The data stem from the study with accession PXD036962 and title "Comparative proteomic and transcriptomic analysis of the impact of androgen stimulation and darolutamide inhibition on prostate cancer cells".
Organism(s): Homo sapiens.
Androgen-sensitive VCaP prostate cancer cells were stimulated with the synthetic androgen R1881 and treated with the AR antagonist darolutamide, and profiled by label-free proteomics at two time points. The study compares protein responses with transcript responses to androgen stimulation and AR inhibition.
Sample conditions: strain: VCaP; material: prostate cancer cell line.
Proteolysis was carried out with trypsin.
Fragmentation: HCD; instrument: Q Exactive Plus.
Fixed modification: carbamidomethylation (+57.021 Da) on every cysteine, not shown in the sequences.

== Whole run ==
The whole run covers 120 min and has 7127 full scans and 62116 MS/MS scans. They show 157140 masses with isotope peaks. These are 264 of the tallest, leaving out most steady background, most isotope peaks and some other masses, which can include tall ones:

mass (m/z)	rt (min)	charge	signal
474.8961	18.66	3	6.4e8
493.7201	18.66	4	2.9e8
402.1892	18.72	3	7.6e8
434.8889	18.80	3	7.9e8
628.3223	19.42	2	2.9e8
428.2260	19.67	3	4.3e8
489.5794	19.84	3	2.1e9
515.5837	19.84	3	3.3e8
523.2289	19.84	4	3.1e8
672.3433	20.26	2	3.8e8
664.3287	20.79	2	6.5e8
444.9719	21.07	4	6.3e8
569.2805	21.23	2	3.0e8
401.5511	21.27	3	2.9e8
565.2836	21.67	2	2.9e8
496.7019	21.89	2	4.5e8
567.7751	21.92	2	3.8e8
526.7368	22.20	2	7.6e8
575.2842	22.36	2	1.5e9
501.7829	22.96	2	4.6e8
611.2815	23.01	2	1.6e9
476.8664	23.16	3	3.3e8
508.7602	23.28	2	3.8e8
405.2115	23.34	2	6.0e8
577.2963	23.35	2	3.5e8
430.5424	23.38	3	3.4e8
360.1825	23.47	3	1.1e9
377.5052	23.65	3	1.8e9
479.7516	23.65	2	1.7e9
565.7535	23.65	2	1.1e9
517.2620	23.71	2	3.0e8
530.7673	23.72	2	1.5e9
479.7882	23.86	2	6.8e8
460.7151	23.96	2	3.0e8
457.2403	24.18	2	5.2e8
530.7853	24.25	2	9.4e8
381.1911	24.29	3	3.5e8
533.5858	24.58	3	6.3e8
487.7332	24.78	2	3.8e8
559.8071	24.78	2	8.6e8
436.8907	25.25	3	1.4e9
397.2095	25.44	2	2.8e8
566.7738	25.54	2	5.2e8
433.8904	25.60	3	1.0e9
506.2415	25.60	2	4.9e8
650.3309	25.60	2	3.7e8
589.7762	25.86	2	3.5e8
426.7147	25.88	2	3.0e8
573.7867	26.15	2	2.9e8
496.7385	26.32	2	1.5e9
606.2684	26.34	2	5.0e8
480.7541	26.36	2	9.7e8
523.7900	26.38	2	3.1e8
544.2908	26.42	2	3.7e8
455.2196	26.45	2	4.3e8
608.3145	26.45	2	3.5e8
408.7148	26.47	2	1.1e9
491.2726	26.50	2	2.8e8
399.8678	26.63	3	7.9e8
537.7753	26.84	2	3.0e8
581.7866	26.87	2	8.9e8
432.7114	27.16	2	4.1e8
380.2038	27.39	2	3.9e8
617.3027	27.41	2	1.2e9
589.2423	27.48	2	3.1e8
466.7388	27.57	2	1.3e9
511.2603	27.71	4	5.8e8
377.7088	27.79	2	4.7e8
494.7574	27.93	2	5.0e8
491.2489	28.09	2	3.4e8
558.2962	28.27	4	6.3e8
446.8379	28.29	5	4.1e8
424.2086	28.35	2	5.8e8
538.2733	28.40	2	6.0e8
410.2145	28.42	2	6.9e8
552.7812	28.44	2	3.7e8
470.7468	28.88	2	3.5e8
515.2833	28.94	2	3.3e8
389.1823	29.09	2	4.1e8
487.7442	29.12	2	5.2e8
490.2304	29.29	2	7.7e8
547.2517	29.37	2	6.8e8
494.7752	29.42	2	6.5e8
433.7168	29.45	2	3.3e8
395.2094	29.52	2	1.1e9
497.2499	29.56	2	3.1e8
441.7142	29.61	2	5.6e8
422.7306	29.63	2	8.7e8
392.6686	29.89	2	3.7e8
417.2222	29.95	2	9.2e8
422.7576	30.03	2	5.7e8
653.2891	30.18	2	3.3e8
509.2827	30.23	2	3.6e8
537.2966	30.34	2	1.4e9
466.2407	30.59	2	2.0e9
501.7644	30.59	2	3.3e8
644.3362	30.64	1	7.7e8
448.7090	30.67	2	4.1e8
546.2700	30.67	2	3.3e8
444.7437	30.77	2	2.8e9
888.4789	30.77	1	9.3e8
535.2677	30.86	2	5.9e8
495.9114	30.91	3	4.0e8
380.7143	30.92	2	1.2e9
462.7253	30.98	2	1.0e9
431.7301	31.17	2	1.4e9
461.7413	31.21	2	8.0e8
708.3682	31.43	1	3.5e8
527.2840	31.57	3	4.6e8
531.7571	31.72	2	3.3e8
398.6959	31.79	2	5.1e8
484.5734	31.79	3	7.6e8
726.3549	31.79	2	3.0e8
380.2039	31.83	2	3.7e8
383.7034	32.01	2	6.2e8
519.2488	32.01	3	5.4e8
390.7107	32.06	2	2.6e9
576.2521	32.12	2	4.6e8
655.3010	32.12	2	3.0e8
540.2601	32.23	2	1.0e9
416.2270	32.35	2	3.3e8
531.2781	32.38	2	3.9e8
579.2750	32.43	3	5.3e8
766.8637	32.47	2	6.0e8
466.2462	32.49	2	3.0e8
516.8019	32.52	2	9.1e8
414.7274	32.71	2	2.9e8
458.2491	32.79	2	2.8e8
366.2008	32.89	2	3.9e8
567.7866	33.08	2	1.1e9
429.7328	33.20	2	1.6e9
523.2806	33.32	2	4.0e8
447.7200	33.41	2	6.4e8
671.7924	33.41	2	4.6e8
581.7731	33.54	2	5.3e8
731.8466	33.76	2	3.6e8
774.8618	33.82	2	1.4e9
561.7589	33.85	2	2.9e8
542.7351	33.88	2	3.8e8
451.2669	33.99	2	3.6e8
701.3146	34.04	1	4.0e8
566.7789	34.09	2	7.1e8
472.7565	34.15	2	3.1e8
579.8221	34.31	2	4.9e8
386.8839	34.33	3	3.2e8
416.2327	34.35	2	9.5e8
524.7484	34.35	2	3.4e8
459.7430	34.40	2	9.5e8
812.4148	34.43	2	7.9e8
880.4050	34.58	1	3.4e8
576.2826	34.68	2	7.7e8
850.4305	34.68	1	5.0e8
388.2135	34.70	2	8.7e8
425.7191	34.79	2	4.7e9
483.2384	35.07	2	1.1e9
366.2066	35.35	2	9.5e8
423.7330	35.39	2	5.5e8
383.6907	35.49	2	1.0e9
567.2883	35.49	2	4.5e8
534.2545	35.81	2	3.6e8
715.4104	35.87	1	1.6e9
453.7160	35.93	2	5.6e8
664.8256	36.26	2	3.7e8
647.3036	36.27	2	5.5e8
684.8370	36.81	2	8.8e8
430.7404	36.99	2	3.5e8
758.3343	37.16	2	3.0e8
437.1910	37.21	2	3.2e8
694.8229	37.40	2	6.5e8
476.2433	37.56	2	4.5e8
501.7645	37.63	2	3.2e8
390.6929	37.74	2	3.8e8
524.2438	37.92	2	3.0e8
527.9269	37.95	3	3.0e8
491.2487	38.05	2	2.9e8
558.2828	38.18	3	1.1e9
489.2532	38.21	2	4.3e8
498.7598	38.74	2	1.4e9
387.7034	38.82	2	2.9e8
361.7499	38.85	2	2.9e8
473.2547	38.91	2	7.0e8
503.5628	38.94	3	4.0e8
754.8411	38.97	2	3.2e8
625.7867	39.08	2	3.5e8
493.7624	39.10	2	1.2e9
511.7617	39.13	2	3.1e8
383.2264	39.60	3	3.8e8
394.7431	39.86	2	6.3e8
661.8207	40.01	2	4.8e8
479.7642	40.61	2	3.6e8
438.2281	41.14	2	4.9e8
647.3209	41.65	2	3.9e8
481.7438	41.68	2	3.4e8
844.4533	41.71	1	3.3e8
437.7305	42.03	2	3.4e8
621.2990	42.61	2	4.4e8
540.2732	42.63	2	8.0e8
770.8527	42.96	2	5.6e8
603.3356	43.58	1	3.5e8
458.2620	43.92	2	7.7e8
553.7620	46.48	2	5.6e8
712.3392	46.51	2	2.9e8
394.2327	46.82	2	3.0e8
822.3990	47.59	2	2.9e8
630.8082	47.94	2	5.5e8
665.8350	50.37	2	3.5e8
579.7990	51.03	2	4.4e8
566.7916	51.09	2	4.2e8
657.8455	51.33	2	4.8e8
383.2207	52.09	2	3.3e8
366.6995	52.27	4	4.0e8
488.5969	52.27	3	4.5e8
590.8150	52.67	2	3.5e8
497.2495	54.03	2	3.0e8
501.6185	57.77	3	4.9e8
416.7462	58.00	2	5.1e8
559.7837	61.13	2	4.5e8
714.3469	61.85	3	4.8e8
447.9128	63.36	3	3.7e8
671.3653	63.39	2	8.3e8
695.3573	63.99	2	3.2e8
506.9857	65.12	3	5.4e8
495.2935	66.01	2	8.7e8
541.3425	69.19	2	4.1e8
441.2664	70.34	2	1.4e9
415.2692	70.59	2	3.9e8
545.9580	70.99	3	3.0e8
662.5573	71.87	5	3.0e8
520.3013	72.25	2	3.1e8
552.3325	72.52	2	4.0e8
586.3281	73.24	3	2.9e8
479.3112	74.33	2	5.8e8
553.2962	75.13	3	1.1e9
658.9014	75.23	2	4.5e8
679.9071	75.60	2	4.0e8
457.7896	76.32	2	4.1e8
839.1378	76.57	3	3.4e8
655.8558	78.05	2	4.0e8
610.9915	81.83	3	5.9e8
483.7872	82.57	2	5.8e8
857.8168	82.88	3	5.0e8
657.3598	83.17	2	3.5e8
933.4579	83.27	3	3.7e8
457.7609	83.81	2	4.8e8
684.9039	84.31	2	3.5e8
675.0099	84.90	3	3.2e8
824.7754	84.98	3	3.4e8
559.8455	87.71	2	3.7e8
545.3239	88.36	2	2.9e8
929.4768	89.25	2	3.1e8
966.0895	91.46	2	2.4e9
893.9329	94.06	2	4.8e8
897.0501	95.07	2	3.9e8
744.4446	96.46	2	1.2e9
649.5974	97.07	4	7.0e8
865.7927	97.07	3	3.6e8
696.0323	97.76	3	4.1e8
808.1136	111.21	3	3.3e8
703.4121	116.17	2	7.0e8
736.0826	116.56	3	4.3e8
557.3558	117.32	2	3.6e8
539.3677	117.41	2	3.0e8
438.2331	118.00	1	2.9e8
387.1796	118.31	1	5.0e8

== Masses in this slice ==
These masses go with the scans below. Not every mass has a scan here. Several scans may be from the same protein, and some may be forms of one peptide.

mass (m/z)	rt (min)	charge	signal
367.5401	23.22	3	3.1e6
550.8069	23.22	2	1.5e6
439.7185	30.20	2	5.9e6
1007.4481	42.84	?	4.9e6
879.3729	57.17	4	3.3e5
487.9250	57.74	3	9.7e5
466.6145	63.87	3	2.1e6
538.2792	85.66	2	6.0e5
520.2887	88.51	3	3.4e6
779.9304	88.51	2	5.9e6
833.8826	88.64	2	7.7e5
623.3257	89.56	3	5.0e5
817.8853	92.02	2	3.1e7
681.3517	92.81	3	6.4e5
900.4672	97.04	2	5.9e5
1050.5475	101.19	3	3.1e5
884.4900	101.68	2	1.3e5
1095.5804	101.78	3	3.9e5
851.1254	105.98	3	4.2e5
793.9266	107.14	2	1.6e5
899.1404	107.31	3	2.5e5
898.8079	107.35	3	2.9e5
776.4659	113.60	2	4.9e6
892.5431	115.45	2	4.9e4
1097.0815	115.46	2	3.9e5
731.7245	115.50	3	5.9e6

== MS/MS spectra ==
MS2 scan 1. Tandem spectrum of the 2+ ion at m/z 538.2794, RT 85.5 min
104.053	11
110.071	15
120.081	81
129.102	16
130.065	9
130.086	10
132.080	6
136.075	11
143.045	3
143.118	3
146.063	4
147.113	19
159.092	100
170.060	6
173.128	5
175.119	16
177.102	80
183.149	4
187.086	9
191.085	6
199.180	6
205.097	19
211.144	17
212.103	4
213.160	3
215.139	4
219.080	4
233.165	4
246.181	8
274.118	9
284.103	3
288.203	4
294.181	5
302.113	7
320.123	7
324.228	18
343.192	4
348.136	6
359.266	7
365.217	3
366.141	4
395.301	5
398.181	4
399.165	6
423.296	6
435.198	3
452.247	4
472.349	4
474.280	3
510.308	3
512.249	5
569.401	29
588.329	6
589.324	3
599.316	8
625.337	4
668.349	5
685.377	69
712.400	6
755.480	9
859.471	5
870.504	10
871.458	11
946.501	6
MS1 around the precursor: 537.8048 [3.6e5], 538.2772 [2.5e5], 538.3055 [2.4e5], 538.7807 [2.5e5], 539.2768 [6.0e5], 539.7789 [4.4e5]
Peptide call: GFWPNWLR (very strong)
Labelled peaks: 120.081 is immonium F | 159.092 is immonium W | 175.119 is y1 | 177.102 is a2 | 187.086 is b2-H2O | 205.097 is b2 | 212.103 is int. PN | 288.203 is y2 | 343.192 is y5(2+) | 398.181 is int. WPN | 474.280 is y3 | 588.329 is y4 | 668.349 is y5-NH3 | 685.377 is y5 | 871.458 is y6

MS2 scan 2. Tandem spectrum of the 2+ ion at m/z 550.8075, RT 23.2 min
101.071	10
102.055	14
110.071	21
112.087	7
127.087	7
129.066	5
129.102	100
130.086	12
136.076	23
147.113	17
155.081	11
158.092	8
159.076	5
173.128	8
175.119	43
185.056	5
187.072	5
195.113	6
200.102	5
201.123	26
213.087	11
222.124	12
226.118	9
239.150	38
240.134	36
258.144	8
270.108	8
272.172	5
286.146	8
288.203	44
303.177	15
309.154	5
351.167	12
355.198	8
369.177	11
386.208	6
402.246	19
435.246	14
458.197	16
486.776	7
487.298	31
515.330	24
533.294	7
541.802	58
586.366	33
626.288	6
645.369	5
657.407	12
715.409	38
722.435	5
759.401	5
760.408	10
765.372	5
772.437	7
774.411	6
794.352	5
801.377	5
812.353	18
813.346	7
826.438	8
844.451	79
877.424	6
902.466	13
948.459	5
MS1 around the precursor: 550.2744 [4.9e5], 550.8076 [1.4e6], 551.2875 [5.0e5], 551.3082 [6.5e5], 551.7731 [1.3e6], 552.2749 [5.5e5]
Peptide call: QKEEALVQR (very strong)
Labelled peaks: 101.071 is a1 | 102.055 is immonium E | 112.087 is immonium R-NH3 | 158.092 is y1-NH3 | 175.119 is y1 | 239.150 is b2-H2O | 240.134 is b2-NH3 | 258.144 is int. KE | 303.177 is y2 | 369.177 is b3-NH3 | 402.246 is y3 | 486.776 is y8(2+) | 515.330 is y4 | 541.802 is prec-H2O(2+) | 586.366 is y5 | 715.409 is y6 | 826.438 is y7-H2O | 844.451 is y7

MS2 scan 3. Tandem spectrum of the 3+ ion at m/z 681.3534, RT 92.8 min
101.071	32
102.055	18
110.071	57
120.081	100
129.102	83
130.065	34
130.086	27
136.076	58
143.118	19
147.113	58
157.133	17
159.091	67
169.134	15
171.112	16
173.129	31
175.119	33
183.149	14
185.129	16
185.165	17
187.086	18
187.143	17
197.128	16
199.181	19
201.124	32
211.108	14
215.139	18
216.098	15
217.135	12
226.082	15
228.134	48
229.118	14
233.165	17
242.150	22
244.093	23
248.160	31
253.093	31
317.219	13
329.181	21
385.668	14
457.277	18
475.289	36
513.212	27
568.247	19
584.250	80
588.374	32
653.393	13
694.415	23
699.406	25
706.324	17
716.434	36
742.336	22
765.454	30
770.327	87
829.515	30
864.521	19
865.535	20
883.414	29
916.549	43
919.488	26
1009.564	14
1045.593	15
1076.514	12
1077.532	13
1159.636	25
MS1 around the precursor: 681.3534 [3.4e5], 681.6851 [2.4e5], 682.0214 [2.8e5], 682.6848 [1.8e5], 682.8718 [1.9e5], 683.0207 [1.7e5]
Peptide call: HDM(ox)LAWINESLQLNLTK (very strong)
Labelled peaks: 101.071 is immonium Q | 102.055 is immonium E | 110.071 is immonium H | 129.102 is y1-H2O | 130.086 is y1-NH3 | 147.113 is y1 | 157.133 is int. LA-CO | 159.091 is immonium W | 173.129 is int. SL-CO | 185.129 is int. LA | 187.143 is int. LT-CO | 197.128 is int. LT-H2O | 201.124 is int. SL | 215.139 is int. LT | 216.098 is int. NE-CO | 226.082 is int. NE-H2O | 228.134 is int. IN | 242.150 is int. LQ | 244.093 is int. NE | 248.160 is y2 | 253.093 is b2 | 329.181 is int. SLQ | 385.668 is b6(2+) | 457.277 is y4-H2O | 475.289 is y4 | 513.212 is b4 | 584.250 is b5 | 588.374 is y5 | 699.406 is y6-NH3 | 716.434 is y6 | 742.336 is a6 | 770.327 is b6 | 829.515 is y7 | 883.414 is b7 | 916.549 is y8 | 1045.593 is y9 | 1159.636 is y10

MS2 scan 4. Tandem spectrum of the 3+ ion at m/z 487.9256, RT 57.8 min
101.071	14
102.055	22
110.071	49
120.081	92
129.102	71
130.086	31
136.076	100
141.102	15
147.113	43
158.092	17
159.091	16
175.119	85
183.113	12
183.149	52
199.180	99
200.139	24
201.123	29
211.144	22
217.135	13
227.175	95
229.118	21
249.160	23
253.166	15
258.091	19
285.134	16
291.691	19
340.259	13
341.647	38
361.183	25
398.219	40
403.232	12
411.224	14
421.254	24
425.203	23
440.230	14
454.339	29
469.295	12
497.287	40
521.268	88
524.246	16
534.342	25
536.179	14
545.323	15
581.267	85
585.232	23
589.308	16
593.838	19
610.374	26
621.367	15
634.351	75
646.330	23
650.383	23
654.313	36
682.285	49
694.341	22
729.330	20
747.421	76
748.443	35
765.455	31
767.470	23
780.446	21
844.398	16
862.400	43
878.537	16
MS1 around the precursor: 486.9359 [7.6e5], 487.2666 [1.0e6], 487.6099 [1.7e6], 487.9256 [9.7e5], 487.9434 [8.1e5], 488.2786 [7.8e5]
Peptide call: IFHVIVAPCYDK (very strong)
Labelled peaks: 110.071 is immonium H | 120.081 is immonium F | 129.102 is y1-H2O | 130.086 is y1-NH3 | 136.076 is immonium Y | 147.113 is y1 | 341.647 is y5(2+) | 398.219 is b3 | 425.203 is y3 | 469.295 is a4 | 497.287 is b4 | 536.179 is int. PCYD | 585.232 is y4 | 610.374 is b5 | 682.285 is y5

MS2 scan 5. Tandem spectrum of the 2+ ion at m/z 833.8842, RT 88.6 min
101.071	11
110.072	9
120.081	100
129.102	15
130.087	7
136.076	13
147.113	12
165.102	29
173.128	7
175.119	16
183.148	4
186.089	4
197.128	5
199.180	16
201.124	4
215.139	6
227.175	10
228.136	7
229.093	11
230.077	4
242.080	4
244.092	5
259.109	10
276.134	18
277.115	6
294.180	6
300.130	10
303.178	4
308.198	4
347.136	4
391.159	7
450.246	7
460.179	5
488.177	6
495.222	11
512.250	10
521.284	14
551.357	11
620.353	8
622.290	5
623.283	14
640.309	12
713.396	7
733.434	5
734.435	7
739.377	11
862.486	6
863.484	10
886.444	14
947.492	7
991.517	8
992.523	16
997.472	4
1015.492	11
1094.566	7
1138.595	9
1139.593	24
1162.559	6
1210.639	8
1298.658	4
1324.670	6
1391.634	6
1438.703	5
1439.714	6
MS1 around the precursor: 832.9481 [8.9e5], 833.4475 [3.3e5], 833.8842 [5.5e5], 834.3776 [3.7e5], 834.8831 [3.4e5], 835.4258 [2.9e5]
Peptide call: FQDNFEFVQW(diox)FK (strong)
Labelled peaks: 101.071 is immonium Q | 120.081 is immonium F | 129.102 is y1-H2O | 130.087 is y1-NH3 | 147.113 is y1 | 228.136 is int. VQ | 230.077 is int. DN | 244.092 is int. QD | 259.109 is b2-NH3 | 276.134 is b2 | 294.180 is y2 | 347.136 is int. QW(diox) | 391.159 is b3 | 488.177 is b4-NH3 | 495.222 is y3-NH3 | 512.250 is y3 | 623.283 is y4-NH3 | 640.309 is y4 | 739.377 is y5 | 886.444 is y6 | 997.472 is y7-H2O | 1015.492 is y7 | 1162.559 is y8 | 1391.634 is y10

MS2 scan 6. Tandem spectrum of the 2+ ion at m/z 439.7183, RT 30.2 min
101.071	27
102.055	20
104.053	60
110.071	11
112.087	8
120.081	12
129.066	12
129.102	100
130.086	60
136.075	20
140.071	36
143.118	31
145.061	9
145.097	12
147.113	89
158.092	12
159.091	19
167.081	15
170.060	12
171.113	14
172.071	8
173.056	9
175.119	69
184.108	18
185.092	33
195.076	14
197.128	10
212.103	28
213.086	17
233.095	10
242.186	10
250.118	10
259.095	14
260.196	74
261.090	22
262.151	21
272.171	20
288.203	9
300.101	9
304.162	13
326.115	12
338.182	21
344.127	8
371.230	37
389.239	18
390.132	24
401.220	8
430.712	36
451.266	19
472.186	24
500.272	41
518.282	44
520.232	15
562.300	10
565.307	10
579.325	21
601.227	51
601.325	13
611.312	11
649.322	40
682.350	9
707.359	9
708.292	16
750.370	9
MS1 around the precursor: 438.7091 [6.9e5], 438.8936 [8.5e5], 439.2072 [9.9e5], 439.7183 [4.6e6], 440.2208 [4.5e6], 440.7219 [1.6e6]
Peptide call: QTMEELK (very strong)
Labelled peaks: 101.071 is a1 | 102.055 is immonium E | 104.053 is immonium M | 129.102 is y1-H2O | 130.086 is y1-NH3 | 147.113 is y1 | 212.103 is b2-H2O | 213.086 is b2-NH3 | 233.095 is int. TM | 242.186 is y2-H2O | 260.196 is y2 | 261.090 is int. ME | 344.127 is b3-NH3 | 371.230 is y3-H2O | 389.239 is y3 | 390.132 is int. MEE | 430.712 is prec-H2O(2+) | 472.186 is b4-H2O | 500.272 is y4-H2O | 518.282 is y4 | 601.227 is b5-H2O | 649.322 is y5 | 750.370 is y6

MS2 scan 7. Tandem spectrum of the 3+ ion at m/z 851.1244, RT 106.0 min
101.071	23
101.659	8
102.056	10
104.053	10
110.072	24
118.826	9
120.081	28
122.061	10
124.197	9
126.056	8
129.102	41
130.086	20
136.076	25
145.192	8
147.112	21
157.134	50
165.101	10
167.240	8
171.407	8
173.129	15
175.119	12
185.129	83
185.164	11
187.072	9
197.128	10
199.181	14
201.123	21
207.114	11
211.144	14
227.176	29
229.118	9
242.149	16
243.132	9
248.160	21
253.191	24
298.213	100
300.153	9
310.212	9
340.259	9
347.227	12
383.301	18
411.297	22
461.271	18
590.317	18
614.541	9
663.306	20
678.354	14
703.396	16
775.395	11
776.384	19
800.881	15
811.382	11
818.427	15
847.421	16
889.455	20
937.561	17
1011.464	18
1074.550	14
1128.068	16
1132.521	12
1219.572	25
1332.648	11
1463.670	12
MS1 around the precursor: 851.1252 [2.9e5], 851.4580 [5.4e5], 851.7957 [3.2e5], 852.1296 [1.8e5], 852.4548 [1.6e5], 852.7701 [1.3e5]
Peptide call: ALLLLEGLQHMLSDQADIENVTK (very strong)
Labelled peaks: 101.071 is immonium Q | 102.056 is immonium E | 104.053 is immonium M | 110.072 is immonium H | 129.102 is y1-H2O | 130.086 is y1-NH3 | 147.112 is y1 | 157.134 is a2 | 173.129 is int. LS-CO | 185.129 is b2 | 187.072 is int. EG | 199.181 is int. LL-CO | 201.123 is int. LS | 227.176 is int. LL | 229.118 is int. DI | 242.149 is int. LQ | 243.132 is int. LE | 248.160 is y2 | 298.213 is b3 | 300.153 is int. LEG | 340.259 is int. LLL | 347.227 is y3 | 383.301 is a4 | 411.297 is b4 | 461.271 is y4 | 590.317 is y5 | 703.396 is y6 | 800.881 is y14(2+) | 818.427 is y7 | 889.455 is y8 | 1219.572 is y11 | 1332.648 is y12

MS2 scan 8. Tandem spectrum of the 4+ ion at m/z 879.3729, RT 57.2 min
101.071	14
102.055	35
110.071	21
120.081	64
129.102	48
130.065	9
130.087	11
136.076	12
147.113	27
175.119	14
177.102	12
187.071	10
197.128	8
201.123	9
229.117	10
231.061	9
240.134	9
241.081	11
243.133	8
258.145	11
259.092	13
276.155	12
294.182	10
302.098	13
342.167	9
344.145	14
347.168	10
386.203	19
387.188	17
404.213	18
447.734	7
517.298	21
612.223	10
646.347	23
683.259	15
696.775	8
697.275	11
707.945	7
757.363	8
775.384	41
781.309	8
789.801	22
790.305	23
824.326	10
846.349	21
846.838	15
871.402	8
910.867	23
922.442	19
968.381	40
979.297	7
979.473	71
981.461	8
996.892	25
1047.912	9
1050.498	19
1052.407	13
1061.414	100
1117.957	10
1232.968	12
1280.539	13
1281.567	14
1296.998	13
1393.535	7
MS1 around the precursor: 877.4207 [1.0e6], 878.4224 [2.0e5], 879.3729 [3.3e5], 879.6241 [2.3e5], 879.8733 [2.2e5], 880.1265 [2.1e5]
Peptide call: (ac)-TDSEHAGHDREDGELEDGEIDDAGFEEIQEK (very strong)
Labelled peaks: 101.071 is immonium Q | 102.055 is immonium E | 110.071 is immonium H | 120.081 is immonium F | 129.102 is y1-H2O | 130.087 is y1-NH3 | 147.113 is y1 | 187.071 is int. GE | 201.123 is int. ID-CO | 229.117 is int. ID | 231.061 is int. DD | 241.081 is b2-H2O | 243.133 is int. EL | 258.145 is y2-H2O | 259.092 is b2 | 276.155 is y2 | 302.098 is int. EDG | 344.145 is int. IDD | 386.203 is y3-H2O | 387.188 is y3-NH3 | 404.213 is y3 | 517.298 is y4 | 612.223 is b5 | 646.347 is y5 | 683.259 is b6 | 696.775 is b12(2+) | 697.275 is b12(2+) 13C | 707.945 is b19(3+) | 757.363 is y6-H2O | 775.384 is y6 | 789.801 is b14(2+) | 790.305 is b14(2+) 13C | 846.349 is b15(2+) | 910.867 is b16(2+) | 922.442 is y7 | 968.381 is b17(2+) | 979.473 is y8 | 996.892 is b18(2+) | 1050.498 is y9 | 1052.407 is b19-H2O(2+) | 1061.414 is b19(2+) | 1117.957 is b20(2+) | 1232.968 is b22(2+) | 1296.998 is b24(2+)

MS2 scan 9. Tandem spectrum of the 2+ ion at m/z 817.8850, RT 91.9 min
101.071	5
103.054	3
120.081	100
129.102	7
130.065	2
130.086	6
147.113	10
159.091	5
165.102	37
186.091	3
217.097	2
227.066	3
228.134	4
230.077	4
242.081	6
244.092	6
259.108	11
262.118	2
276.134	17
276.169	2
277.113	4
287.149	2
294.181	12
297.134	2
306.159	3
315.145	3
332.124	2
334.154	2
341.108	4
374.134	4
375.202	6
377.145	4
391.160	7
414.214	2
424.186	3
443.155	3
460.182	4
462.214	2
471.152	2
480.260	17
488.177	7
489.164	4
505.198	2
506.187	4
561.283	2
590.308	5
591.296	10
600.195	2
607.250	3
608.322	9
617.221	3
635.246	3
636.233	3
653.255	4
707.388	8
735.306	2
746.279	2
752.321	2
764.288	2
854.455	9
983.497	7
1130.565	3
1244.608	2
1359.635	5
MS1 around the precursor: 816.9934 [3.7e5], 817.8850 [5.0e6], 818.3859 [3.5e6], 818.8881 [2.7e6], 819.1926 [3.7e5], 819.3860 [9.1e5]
Against scan 5, the neutral mass is about 32.00 Da lighter. Recurring here: that scan's b2, b3, y1 and y2. Shifted by that mass: that scan's y3 to 480.260, y4 to 608.322, y5 to 707.388, y6 to 854.455, y7 to 983.497.
Peptide call: FQDNFEFVQWFK (very strong)
Labelled peaks: 101.071 is immonium Q | 120.081 is immonium F | 129.102 is y1-H2O | 130.086 is y1-NH3 | 147.113 is y1 | 159.091 is immonium W | 228.134 is int. VQ | 230.077 is int. DN | 244.092 is int. QD | 259.108 is b2-NH3 | 262.118 is int. NF | 276.134 is b2 | 276.169 is y2-H2O | 287.149 is int. QW-CO | 294.181 is y2 | 306.159 is int. WF-CO | 315.145 is int. QW | 334.154 is int. WF | 374.134 is b3-NH3 | 375.202 is int. FVQ | 377.145 is int. DNF | 391.160 is b3 | 414.214 is int. VQW | 424.186 is int. FEF | 462.214 is int. QWF | 480.260 is y3 | 488.177 is b4-NH3 | 506.187 is int. DNFE | 561.283 is int. FVQW | 590.308 is y4-H2O | 591.296 is y4-NH3 | 608.322 is y4 | 635.246 is b5-NH3 | 707.388 is y5 | 764.288 is b6-NH3 | 854.455 is y6 | 983.497 is y7 | 1130.565 is y8 | 1244.608 is y9 | 1359.635 is y10

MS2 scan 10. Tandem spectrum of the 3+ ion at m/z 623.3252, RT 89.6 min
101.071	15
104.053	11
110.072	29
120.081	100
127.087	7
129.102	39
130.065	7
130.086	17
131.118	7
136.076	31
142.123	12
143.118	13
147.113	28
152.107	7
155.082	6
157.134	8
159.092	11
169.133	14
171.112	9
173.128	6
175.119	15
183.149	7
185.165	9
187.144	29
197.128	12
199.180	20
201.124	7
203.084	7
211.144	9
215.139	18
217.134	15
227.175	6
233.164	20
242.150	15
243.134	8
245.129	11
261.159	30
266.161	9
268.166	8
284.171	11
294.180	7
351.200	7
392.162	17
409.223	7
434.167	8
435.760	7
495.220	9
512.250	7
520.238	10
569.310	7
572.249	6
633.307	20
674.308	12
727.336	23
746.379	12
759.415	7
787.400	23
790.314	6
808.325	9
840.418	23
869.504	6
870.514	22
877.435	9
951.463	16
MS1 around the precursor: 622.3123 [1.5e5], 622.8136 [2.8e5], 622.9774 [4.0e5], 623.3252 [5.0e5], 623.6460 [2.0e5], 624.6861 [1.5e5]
Peptide call: DKFEPGILQLSQW(diox)FK (strong)
Labelled peaks: 101.071 is immonium Q | 120.081 is immonium F | 129.102 is y1-H2O | 130.086 is y1-NH3 | 147.113 is y1 | 159.092 is immonium W | 268.166 is int. PGI | 294.180 is y2 | 434.167 is int. SQW(diox) | 495.220 is y3-NH3 | 512.250 is y3 | 520.238 is b4 | 674.308 is b6 | 727.336 is y5 | 787.400 is b7 | 840.418 is y6 | 951.463 is y7-NH3

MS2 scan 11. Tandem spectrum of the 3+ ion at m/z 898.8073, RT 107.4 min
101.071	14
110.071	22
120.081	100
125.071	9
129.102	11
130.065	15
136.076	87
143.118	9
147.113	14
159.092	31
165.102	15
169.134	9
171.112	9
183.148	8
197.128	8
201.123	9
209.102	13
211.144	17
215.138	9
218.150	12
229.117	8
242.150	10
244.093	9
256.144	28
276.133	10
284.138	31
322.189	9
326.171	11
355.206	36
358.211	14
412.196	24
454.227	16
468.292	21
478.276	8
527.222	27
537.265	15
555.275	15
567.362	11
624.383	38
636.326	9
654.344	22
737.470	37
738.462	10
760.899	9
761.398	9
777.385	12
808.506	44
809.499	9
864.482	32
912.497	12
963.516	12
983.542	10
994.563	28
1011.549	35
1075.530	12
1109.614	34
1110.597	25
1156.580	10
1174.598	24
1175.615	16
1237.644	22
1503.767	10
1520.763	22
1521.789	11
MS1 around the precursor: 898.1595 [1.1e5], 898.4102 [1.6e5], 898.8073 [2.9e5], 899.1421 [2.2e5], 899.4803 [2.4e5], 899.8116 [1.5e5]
Peptide call: VPLDQTPLFYPWQDWALGVLHAK (very strong)
Labelled peaks: 101.071 is immonium Q | 110.071 is immonium H | 120.081 is immonium F | 129.102 is y1-H2O | 136.076 is immonium Y | 143.118 is int. LG-CO | 147.113 is y1 | 159.092 is immonium W | 169.134 is a2 | 171.112 is int. LG | 183.148 is int. PL-CO | 197.128 is b2 | 201.123 is y2-NH3 | 209.102 is int. HA | 211.144 is int. PL | 218.150 is y2 | 229.117 is int. LD | 242.150 is int. ALG | 244.093 is int. DQ | 256.144 is int. PW-CO | 284.138 is int. PW | 322.189 is int. LHA | 326.171 is int. PLD | 355.206 is y3 | 358.211 is int. PLF | 412.196 is int. PWQ | 454.227 is int. PLDQ | 468.292 is y4 | 527.222 is int. PWQD | 555.275 is int. PLDQT | 567.362 is y5 | 624.383 is y6 | 636.326 is b6-H2O | 654.344 is b6 | 737.470 is y7 | 760.899 is y13(2+) | 761.398 is y13(2+) 13C | 808.506 is y8 | 864.482 is b8 | 963.516 is y16-H2O(2+) | 1011.549 is b9 | 1109.614 is y10 | 1503.767 is y13-NH3

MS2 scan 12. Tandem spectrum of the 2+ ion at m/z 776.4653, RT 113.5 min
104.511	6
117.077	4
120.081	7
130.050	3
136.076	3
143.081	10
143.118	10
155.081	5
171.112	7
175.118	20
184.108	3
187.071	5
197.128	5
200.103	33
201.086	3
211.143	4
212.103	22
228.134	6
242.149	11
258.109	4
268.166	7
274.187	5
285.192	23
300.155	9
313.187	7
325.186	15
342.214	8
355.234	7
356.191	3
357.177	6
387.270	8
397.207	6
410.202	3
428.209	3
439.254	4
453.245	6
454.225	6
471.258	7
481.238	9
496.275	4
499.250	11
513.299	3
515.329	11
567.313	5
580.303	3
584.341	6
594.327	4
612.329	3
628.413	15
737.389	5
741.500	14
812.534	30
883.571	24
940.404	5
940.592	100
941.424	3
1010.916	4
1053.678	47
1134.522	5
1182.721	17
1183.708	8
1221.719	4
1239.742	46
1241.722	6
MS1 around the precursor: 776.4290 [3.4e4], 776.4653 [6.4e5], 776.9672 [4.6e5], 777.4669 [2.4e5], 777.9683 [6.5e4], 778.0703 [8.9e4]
Peptide call: AAGLGELGAALLQLVR (very strong)
Labelled peaks: 143.081 is b2 | 143.118 is int. GL-CO | 171.112 is int. GL | 175.118 is y1 | 187.071 is int. GE | 200.103 is b3 | 228.134 is int. GLG | 242.149 is int. LQ | 274.187 is y2 | 285.192 is a4 | 300.155 is int. LGE | 313.187 is b4 | 355.234 is int. LLQ | 357.177 is int. GLGE | 387.270 is y3 | 471.258 is a6 | 481.238 is b6-H2O | 499.250 is b6 | 515.329 is y4 | 584.341 is a7 | 594.327 is b7-H2O | 612.329 is b7 | 628.413 is y5 | 741.500 is y6 | 812.534 is y7 | 883.571 is y8 | 940.592 is y9 | 1053.678 is y10 | 1182.721 is y11 | 1221.719 is y12-H2O | 1239.742 is y12

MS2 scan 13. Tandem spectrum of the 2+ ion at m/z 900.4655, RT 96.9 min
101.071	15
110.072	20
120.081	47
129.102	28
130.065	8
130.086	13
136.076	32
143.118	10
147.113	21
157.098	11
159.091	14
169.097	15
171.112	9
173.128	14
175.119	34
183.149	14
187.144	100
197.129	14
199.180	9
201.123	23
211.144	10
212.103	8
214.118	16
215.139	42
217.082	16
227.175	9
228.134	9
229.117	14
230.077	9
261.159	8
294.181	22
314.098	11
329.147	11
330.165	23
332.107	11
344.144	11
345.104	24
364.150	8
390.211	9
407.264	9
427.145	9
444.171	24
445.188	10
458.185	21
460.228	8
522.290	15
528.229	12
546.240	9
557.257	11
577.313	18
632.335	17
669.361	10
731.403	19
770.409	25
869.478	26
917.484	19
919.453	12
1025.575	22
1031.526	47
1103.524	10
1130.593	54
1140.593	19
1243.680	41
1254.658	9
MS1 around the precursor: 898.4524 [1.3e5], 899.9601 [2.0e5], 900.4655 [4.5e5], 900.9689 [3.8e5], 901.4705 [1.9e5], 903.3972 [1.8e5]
Peptide call: VNDDIIVNWVNETLR (very strong)
Labelled peaks: 159.091 is immonium W | 175.119 is y1 | 214.118 is b2 | 329.147 is b3 | 344.144 is int. DDI | 345.104 is int. NDD | 427.145 is b4-NH3 | 444.171 is b4 | 458.185 is int. NDDI | 557.257 is b5 | 632.335 is y5 | 731.403 is y6 | 917.484 is y7 | 1031.526 is y8 | 1130.593 is y9 | 1243.680 is y10

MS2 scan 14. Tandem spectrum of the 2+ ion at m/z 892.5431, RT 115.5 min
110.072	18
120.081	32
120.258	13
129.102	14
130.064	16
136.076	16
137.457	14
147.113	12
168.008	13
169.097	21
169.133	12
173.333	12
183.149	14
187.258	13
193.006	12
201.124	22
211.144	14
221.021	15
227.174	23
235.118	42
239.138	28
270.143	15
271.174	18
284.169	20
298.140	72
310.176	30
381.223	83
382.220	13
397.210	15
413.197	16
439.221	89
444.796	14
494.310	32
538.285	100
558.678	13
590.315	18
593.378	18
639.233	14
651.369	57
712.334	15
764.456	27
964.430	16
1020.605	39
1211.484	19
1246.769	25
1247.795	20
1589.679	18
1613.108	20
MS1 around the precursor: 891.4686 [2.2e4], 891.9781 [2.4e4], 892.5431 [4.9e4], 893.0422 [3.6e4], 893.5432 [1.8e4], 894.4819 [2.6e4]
Peptide call: (fo)-IPAEVLILNSIVLPHK (strong)
Labelled peaks: 110.072 is immonium H | 129.102 is y1-H2O | 147.113 is y1 | 169.097 is int. PA | 201.124 is int. SI | 211.144 is a2 | 227.174 is int. LI | 235.118 is int. PH | 239.138 is b2 | 284.169 is y2 | 298.140 is int. PAE | 310.176 is b3 | 381.223 is y3 | 397.210 is int. PAEV | 439.221 is b4 | 494.310 is y4 | 538.285 is b5 | 593.378 is y5 | 651.369 is b6 | 764.456 is b7 | 1020.605 is y9 | 1246.769 is y11

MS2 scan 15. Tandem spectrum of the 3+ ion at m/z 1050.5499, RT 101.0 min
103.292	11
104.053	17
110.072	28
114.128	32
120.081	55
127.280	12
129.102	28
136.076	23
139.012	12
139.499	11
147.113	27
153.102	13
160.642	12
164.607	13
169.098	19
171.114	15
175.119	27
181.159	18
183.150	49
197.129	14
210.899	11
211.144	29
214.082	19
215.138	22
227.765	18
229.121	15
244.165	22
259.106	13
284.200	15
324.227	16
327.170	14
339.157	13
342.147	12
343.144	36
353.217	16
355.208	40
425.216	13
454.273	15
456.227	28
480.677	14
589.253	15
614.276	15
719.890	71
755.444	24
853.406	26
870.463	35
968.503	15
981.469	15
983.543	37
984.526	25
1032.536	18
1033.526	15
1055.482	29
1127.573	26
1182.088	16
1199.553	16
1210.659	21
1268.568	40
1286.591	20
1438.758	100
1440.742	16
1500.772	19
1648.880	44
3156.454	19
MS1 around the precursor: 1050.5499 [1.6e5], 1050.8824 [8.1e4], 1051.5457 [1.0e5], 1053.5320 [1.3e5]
Peptide call: IPLPGTNCMASGSITPLPMNLLDSLTVHAK selected as M+1 (strong)
Labelled peaks: 104.053 is immonium M | 110.072 is immonium H | 129.102 is y1-H2O | 147.113 is y1 | 183.150 is a2 | 197.129 is int. IT-H2O | 211.144 is b2 | 215.138 is int. IT | 324.227 is b3 | 343.144 is int. PMN | 355.208 is y3 | 454.273 is y4 | 456.227 is int. LPMN | 719.890 is y13(2+) | 755.444 is y7 | 870.463 is y8 | 983.543 is y9 | 1055.482 is b10 | 1199.553 is b12 | 1210.659 is y11 | 1268.568 is b13-H2O | 1286.591 is b13 | 1438.758 is y13 | 1648.880 is y15

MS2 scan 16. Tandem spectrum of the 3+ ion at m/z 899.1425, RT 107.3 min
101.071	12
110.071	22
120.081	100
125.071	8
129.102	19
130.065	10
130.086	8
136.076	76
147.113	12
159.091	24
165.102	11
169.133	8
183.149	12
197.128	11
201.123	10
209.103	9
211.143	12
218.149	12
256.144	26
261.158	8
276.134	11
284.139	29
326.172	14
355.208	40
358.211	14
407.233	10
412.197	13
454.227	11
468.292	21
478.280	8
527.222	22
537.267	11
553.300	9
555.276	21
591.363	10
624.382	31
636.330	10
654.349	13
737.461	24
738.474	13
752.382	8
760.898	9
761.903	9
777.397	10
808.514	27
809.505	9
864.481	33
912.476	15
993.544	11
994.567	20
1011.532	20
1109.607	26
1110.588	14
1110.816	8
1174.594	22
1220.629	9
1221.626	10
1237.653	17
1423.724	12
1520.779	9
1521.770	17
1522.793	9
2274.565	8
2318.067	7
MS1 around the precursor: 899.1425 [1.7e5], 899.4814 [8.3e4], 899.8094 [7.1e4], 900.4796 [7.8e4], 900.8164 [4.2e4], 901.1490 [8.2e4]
Peptide call: VPLDQTPLFYPWQDWALGVLHAK selected as M+1 (very strong)
Labelled peaks: 101.071 is immonium Q | 110.071 is immonium H | 120.081 is immonium F | 129.102 is y1-H2O | 130.086 is y1-NH3 | 136.076 is immonium Y | 147.113 is y1 | 159.091 is immonium W | 169.133 is a2 | 183.149 is int. PL-CO | 197.128 is b2 | 201.123 is y2-NH3 | 209.103 is int. HA | 211.143 is int. PL | 218.149 is y2 | 256.144 is int. PW-CO | 261.158 is int. LF | 284.139 is int. PW | 326.172 is int. PLD | 355.208 is y3 | 358.211 is int. PLF | 407.233 is b4-H2O | 412.197 is int. PWQ | 454.227 is int. PLDQ | 468.292 is y4 | 527.222 is int. PWQD | 553.300 is b5 | 555.276 is int. PLDQT | 624.382 is y6 | 636.330 is b6-H2O | 654.349 is b6 | 737.461 is y7 | 752.382 is y13-NH3(2+) | 760.898 is y13(2+) | 808.514 is y8 | 864.481 is b8 | 993.544 is b9-H2O | 994.567 is y9 | 1011.532 is b9 | 1109.607 is y10 | 1174.594 is b10 | 1220.629 is y11-NH3 | 1221.626 is y11-NH3 13C | 1237.653 is y11 | 1423.724 is y12 | 1520.779 is y13 | 1521.770 is y13 13C

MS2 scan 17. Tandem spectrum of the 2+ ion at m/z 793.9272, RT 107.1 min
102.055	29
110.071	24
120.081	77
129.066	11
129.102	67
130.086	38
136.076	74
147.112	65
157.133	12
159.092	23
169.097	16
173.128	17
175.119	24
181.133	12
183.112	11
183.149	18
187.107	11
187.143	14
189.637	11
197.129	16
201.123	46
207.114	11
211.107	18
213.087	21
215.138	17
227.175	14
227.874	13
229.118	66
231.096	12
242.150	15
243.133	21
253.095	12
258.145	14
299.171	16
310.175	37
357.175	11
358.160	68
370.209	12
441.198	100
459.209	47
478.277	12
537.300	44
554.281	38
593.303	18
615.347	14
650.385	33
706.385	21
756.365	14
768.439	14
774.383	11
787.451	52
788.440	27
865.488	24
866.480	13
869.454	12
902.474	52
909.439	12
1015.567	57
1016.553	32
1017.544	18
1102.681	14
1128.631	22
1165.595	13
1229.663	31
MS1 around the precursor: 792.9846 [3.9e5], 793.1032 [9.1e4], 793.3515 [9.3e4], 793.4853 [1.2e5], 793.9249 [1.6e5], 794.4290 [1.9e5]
Peptide call: (fo)-SLETLLDHLGGLYK (strong)
Labelled peaks: 102.055 is immonium E | 110.071 is immonium H | 129.102 is y1-H2O | 130.086 is y1-NH3 | 136.076 is immonium Y | 147.112 is y1 | 187.143 is int. TL-CO | 197.129 is int. TL-H2O | 201.123 is a2 | 211.107 is b2-H2O | 213.087 is int. ET-H2O | 215.138 is int. TL | 227.175 is int. LL | 229.118 is b2 | 231.096 is int. ET | 243.133 is int. LE | 253.095 is int. DH | 310.175 is y2 | 358.160 is b3 | 441.198 is b4-H2O | 459.209 is b4 | 537.300 is y5 | 554.281 is b10(2+) | 615.347 is y11(2+) | 650.385 is y6 | 787.451 is y7 | 902.474 is y8 | 1015.567 is y9 | 1128.631 is y10

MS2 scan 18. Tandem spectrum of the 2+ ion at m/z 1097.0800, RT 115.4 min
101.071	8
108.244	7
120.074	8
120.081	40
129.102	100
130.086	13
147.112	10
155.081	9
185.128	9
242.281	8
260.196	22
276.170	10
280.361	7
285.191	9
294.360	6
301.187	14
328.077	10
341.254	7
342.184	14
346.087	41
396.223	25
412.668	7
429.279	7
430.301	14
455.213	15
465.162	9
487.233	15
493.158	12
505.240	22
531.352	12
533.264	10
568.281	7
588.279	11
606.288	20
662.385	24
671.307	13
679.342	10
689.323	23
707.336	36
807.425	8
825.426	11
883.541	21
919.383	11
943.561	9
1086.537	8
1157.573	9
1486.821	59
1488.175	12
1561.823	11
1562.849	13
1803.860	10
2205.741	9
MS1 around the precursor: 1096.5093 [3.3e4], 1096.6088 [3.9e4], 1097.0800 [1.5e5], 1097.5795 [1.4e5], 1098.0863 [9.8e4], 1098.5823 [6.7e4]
Peptide call: GGFKDTTPDELLSAVMTAVLK (strong)
Labelled peaks: 120.081 is immonium F | 129.102 is y1-H2O | 130.086 is y1-NH3 | 147.112 is y1 | 260.196 is y2 | 341.254 is y3-H2O | 430.301 is y4 | 455.213 is int. PDEL | 487.233 is b5-H2O | 505.240 is b5 | 531.352 is y5 | 588.279 is b6-H2O | 606.288 is b6 | 662.385 is y6 | 679.342 is a7 | 689.323 is b7-H2O | 707.336 is b7 | 1486.821 is y14

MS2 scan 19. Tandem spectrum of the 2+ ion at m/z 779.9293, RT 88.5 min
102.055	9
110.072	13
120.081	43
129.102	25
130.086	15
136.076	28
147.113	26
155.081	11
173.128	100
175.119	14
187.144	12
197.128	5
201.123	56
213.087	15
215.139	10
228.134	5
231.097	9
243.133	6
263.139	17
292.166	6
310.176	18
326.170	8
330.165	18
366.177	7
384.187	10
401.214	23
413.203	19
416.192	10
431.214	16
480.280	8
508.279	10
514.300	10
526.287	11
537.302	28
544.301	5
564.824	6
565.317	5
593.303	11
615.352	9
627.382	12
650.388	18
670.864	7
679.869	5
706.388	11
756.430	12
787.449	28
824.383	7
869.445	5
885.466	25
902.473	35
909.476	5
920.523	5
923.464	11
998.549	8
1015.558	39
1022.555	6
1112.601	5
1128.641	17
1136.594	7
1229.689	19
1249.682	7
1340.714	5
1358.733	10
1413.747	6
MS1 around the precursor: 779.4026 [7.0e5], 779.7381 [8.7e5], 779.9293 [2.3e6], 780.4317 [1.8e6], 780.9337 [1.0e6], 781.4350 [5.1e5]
Against scan 17, the neutral mass is about 28.00 Da lighter. The peaks in common include that scan's y2, y5, y6, y7, y8, y9, y10 and y11(2+). Moved by the same mass: scan 17's b2 to 201.123, b3 to 330.165, b4 to 431.214.
Peptide call: SLETLLDHLGGLYK (very strong)
Labelled peaks: 102.055 is immonium E | 110.072 is immonium H | 129.102 is y1-H2O | 130.086 is y1-NH3 | 136.076 is immonium Y | 147.113 is y1 | 173.128 is a2 | 187.144 is int. TL-CO | 197.128 is int. TL-H2O | 201.123 is b2 | 213.087 is int. ET-H2O | 215.139 is int. TL | 228.134 is int. LGG | 231.097 is int. ET | 243.133 is int. LE | 292.166 is y2-H2O | 310.176 is y2 | 330.165 is b3 | 366.177 is int. LDH | 413.203 is b4-H2O | 431.214 is b4 | 480.280 is y4 | 508.279 is y9(2+) | 526.287 is b5-H2O | 537.302 is y5 | 544.301 is b5 | 564.824 is y10(2+) | 615.352 is y11(2+) | 650.388 is y6 | 670.864 is y12-H2O(2+) | 679.869 is y12(2+) | 787.449 is y7 | 902.473 is y8 | 909.476 is b8 | 1015.558 is y9 | 1022.555 is b9 | 1128.641 is y10 | 1136.594 is b11 | 1229.689 is y11 | 1249.682 is b12 | 1340.714 is y12-H2O | 1358.733 is y12

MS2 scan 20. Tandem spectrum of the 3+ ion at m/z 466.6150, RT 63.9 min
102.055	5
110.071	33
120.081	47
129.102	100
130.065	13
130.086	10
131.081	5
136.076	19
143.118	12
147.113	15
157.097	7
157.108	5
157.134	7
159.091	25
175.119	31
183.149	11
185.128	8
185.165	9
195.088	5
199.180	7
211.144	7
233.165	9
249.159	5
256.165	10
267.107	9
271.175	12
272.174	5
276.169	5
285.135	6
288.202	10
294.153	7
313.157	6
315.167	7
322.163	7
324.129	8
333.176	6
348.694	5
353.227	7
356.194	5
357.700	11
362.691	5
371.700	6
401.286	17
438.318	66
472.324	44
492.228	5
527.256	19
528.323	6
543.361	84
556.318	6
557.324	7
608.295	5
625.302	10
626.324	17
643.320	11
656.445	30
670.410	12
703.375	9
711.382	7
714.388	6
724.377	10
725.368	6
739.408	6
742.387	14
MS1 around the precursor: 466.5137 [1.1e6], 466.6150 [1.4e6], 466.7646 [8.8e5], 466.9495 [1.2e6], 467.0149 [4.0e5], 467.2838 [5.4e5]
Peptide call: KFHETVIAALLR (very strong)
Labelled peaks: 102.055 is immonium E | 110.071 is immonium H | 120.081 is immonium F | 157.108 is y1-H2O | 157.134 is int. IA-CO | 175.119 is y1 | 185.128 is int. IA | 256.165 is int. IAA | 267.107 is int. HE | 271.175 is y2-NH3 | 276.169 is b2 | 285.135 is int. FH | 288.202 is y2 | 313.157 is b5-H2O(2+) | 322.163 is b5(2+) | 362.691 is b6-H2O(2+) | 371.700 is b6(2+) | 401.286 is y3 | 472.324 is y4 | 543.361 is y5 | 643.320 is b5 | 656.445 is y6 | 714.388 is a6 | 724.377 is b6-H2O | 742.387 is b6

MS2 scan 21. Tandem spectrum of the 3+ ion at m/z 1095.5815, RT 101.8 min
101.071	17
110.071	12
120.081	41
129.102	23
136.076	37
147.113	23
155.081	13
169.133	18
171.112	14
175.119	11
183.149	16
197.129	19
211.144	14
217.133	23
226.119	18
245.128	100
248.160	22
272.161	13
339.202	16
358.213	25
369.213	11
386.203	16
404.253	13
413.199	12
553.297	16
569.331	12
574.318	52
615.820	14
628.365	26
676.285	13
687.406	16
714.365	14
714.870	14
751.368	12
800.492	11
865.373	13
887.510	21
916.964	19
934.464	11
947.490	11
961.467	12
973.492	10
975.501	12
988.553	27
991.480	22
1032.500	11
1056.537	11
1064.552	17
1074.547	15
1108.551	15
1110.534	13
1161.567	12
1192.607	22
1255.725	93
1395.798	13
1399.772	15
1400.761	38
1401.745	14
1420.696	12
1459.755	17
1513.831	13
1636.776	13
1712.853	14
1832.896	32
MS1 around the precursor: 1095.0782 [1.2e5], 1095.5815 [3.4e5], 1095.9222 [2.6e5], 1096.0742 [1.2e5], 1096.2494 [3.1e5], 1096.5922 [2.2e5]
Peptide call: VDPQLVDGHLSYFLGAIGM(ox)PGLTSLIGIQEK (strong)
Labelled peaks: 101.071 is immonium Q | 110.071 is immonium H | 120.081 is immonium F | 129.102 is y1-H2O | 136.076 is immonium Y | 147.113 is y1 | 272.161 is int. GLT | 339.202 is int. PQL | 369.213 is int. PGLT | 386.203 is y3-H2O | 553.297 is b5 | 569.331 is int. PGLTSL | 574.318 is y5 | 628.365 is y12(2+) | 687.406 is y6 | 800.492 is y7 | 887.510 is y8 | 961.467 is b9 | 988.553 is y9 | 1056.537 is b10-H2O | 1074.547 is b10 | 1161.567 is b11 | 1255.725 is y12 | 1459.755 is y14 | 1712.853 is b16

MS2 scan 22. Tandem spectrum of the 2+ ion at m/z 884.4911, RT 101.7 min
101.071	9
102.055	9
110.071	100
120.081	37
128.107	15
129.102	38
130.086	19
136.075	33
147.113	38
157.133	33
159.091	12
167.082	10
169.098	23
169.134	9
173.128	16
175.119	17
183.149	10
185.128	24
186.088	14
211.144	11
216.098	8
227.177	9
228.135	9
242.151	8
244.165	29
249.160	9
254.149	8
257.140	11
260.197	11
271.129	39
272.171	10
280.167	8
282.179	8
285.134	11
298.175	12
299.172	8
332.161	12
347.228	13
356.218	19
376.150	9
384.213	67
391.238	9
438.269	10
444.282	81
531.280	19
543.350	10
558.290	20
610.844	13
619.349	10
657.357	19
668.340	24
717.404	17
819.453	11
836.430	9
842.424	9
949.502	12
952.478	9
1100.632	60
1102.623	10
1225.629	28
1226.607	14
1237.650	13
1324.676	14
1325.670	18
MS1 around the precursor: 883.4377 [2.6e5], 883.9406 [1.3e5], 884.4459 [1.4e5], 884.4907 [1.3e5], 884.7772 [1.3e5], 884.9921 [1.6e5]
Peptide call: (fo)-ELLFHPALFEVPSLK (strong)
Labelled peaks: 102.055 is immonium E | 110.071 is immonium H | 120.081 is immonium F | 129.102 is y1-H2O | 130.086 is y1-NH3 | 147.113 is y1 | 157.133 is int. AL-CO | 169.098 is int. PA | 185.128 is int. AL | 227.177 is int. LL | 257.140 is int. FH-CO | 260.197 is y2 | 271.129 is b2 | 280.167 is int. PSL-H2O | 282.179 is int. PAL | 285.134 is int. FH | 298.175 is int. PSL | 347.228 is y3 | 356.218 is a3 | 384.213 is b3 | 444.282 is y4 | 531.280 is b4 | 543.350 is y5 | 558.290 is int. PALFE | 610.844 is y11-NH3(2+) | 619.349 is y11(2+) | 657.357 is int. PALFEV | 668.340 is b5 | 819.453 is y7 | 836.430 is b7 | 1100.632 is y10 | 1225.629 is b10

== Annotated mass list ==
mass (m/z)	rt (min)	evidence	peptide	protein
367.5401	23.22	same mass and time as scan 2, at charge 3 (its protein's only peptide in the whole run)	QKEEALVQR	CDC37L1 (rests on one peptide)
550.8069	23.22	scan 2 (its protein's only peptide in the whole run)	QKEEALVQR	CDC37L1 (rests on one peptide)
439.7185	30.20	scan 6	QTMEELK	HGS
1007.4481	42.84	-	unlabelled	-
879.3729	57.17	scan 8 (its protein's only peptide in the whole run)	(ac)-TDSEHAGHDREDGELEDGEIDDAGFEEIQEK	ZC3H6 (rests on one peptide)
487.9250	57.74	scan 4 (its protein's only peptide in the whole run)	IFHVIVAPCYDK	NARF (rests on one peptide)
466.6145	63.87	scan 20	KFHETVIAALLR	RANBP6
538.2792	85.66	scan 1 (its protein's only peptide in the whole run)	GFWPNWLR	SLC25A30 (or a close relative) (rests on one peptide)
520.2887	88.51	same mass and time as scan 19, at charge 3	SLETLLDHLGGLYK	MED23
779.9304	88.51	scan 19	SLETLLDHLGGLYK	MED23
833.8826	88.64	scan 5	FQDNFEFVQW(diox)FK	MAPRE1
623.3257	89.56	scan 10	DKFEPGILQLSQW(diox)FK	PTGR2
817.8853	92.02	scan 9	FQDNFEFVQWFK	MAPRE1
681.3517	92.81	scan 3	HDM(ox)LAWINESLQLNLTK	MAPRE1
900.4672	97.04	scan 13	VNDDIIVNWVNETLR	LCP1
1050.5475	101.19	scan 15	IPLPGTNCMASGSITPLPMNLLDSLTVHAK selected as M+1	MED23
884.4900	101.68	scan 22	(fo)-ELLFHPALFEVPSLK	NRBP1
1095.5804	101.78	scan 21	VDPQLVDGHLSYFLGAIGM(ox)PGLTSLIGIQEK	PTGR2
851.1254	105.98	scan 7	ALLLLEGLQHMLSDQADIENVTK	ULK1
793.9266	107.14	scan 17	(fo)-SLETLLDHLGGLYK	MED23
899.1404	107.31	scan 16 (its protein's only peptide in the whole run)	VPLDQTPLFYPWQDWALGVLHAK selected as M+1	MARCHF6 (rests on one peptide)
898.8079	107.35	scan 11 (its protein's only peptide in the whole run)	VPLDQTPLFYPWQDWALGVLHAK	MARCHF6 (rests on one peptide)
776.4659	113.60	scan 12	AAGLGELGAALLQLVR	ESRRA
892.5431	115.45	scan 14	(fo)-IPAEVLILNSIVLPHK	GMPPA
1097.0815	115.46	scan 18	GGFKDTTPDELLSAVMTAVLK	ACAA1
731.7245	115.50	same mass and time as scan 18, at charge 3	GGFKDTTPDELLSAVMTAVLK	ACAA1

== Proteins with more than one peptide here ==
- Scans 3, 5 and 9: 2 peptides of Microtubule-associated protein RP/EB family member 1 (MAPRE1, Q15691). These scans cover residues 18-34 and 101-112 of its 268 residues.
- Scans 10 and 21: 2 peptides of Prostaglandin reductase 2 (PTGR2, Q8N8N7). These scans cover residues 117-147 and 294-308 of its 351 residues.
- Scans 15, 17 and 19: 2 peptides of Mediator of RNA polymerase II transcription subunit 23 (MED23, Q9ULK4). These scans cover residues 507-536 and 983-996 of its 1368 residues.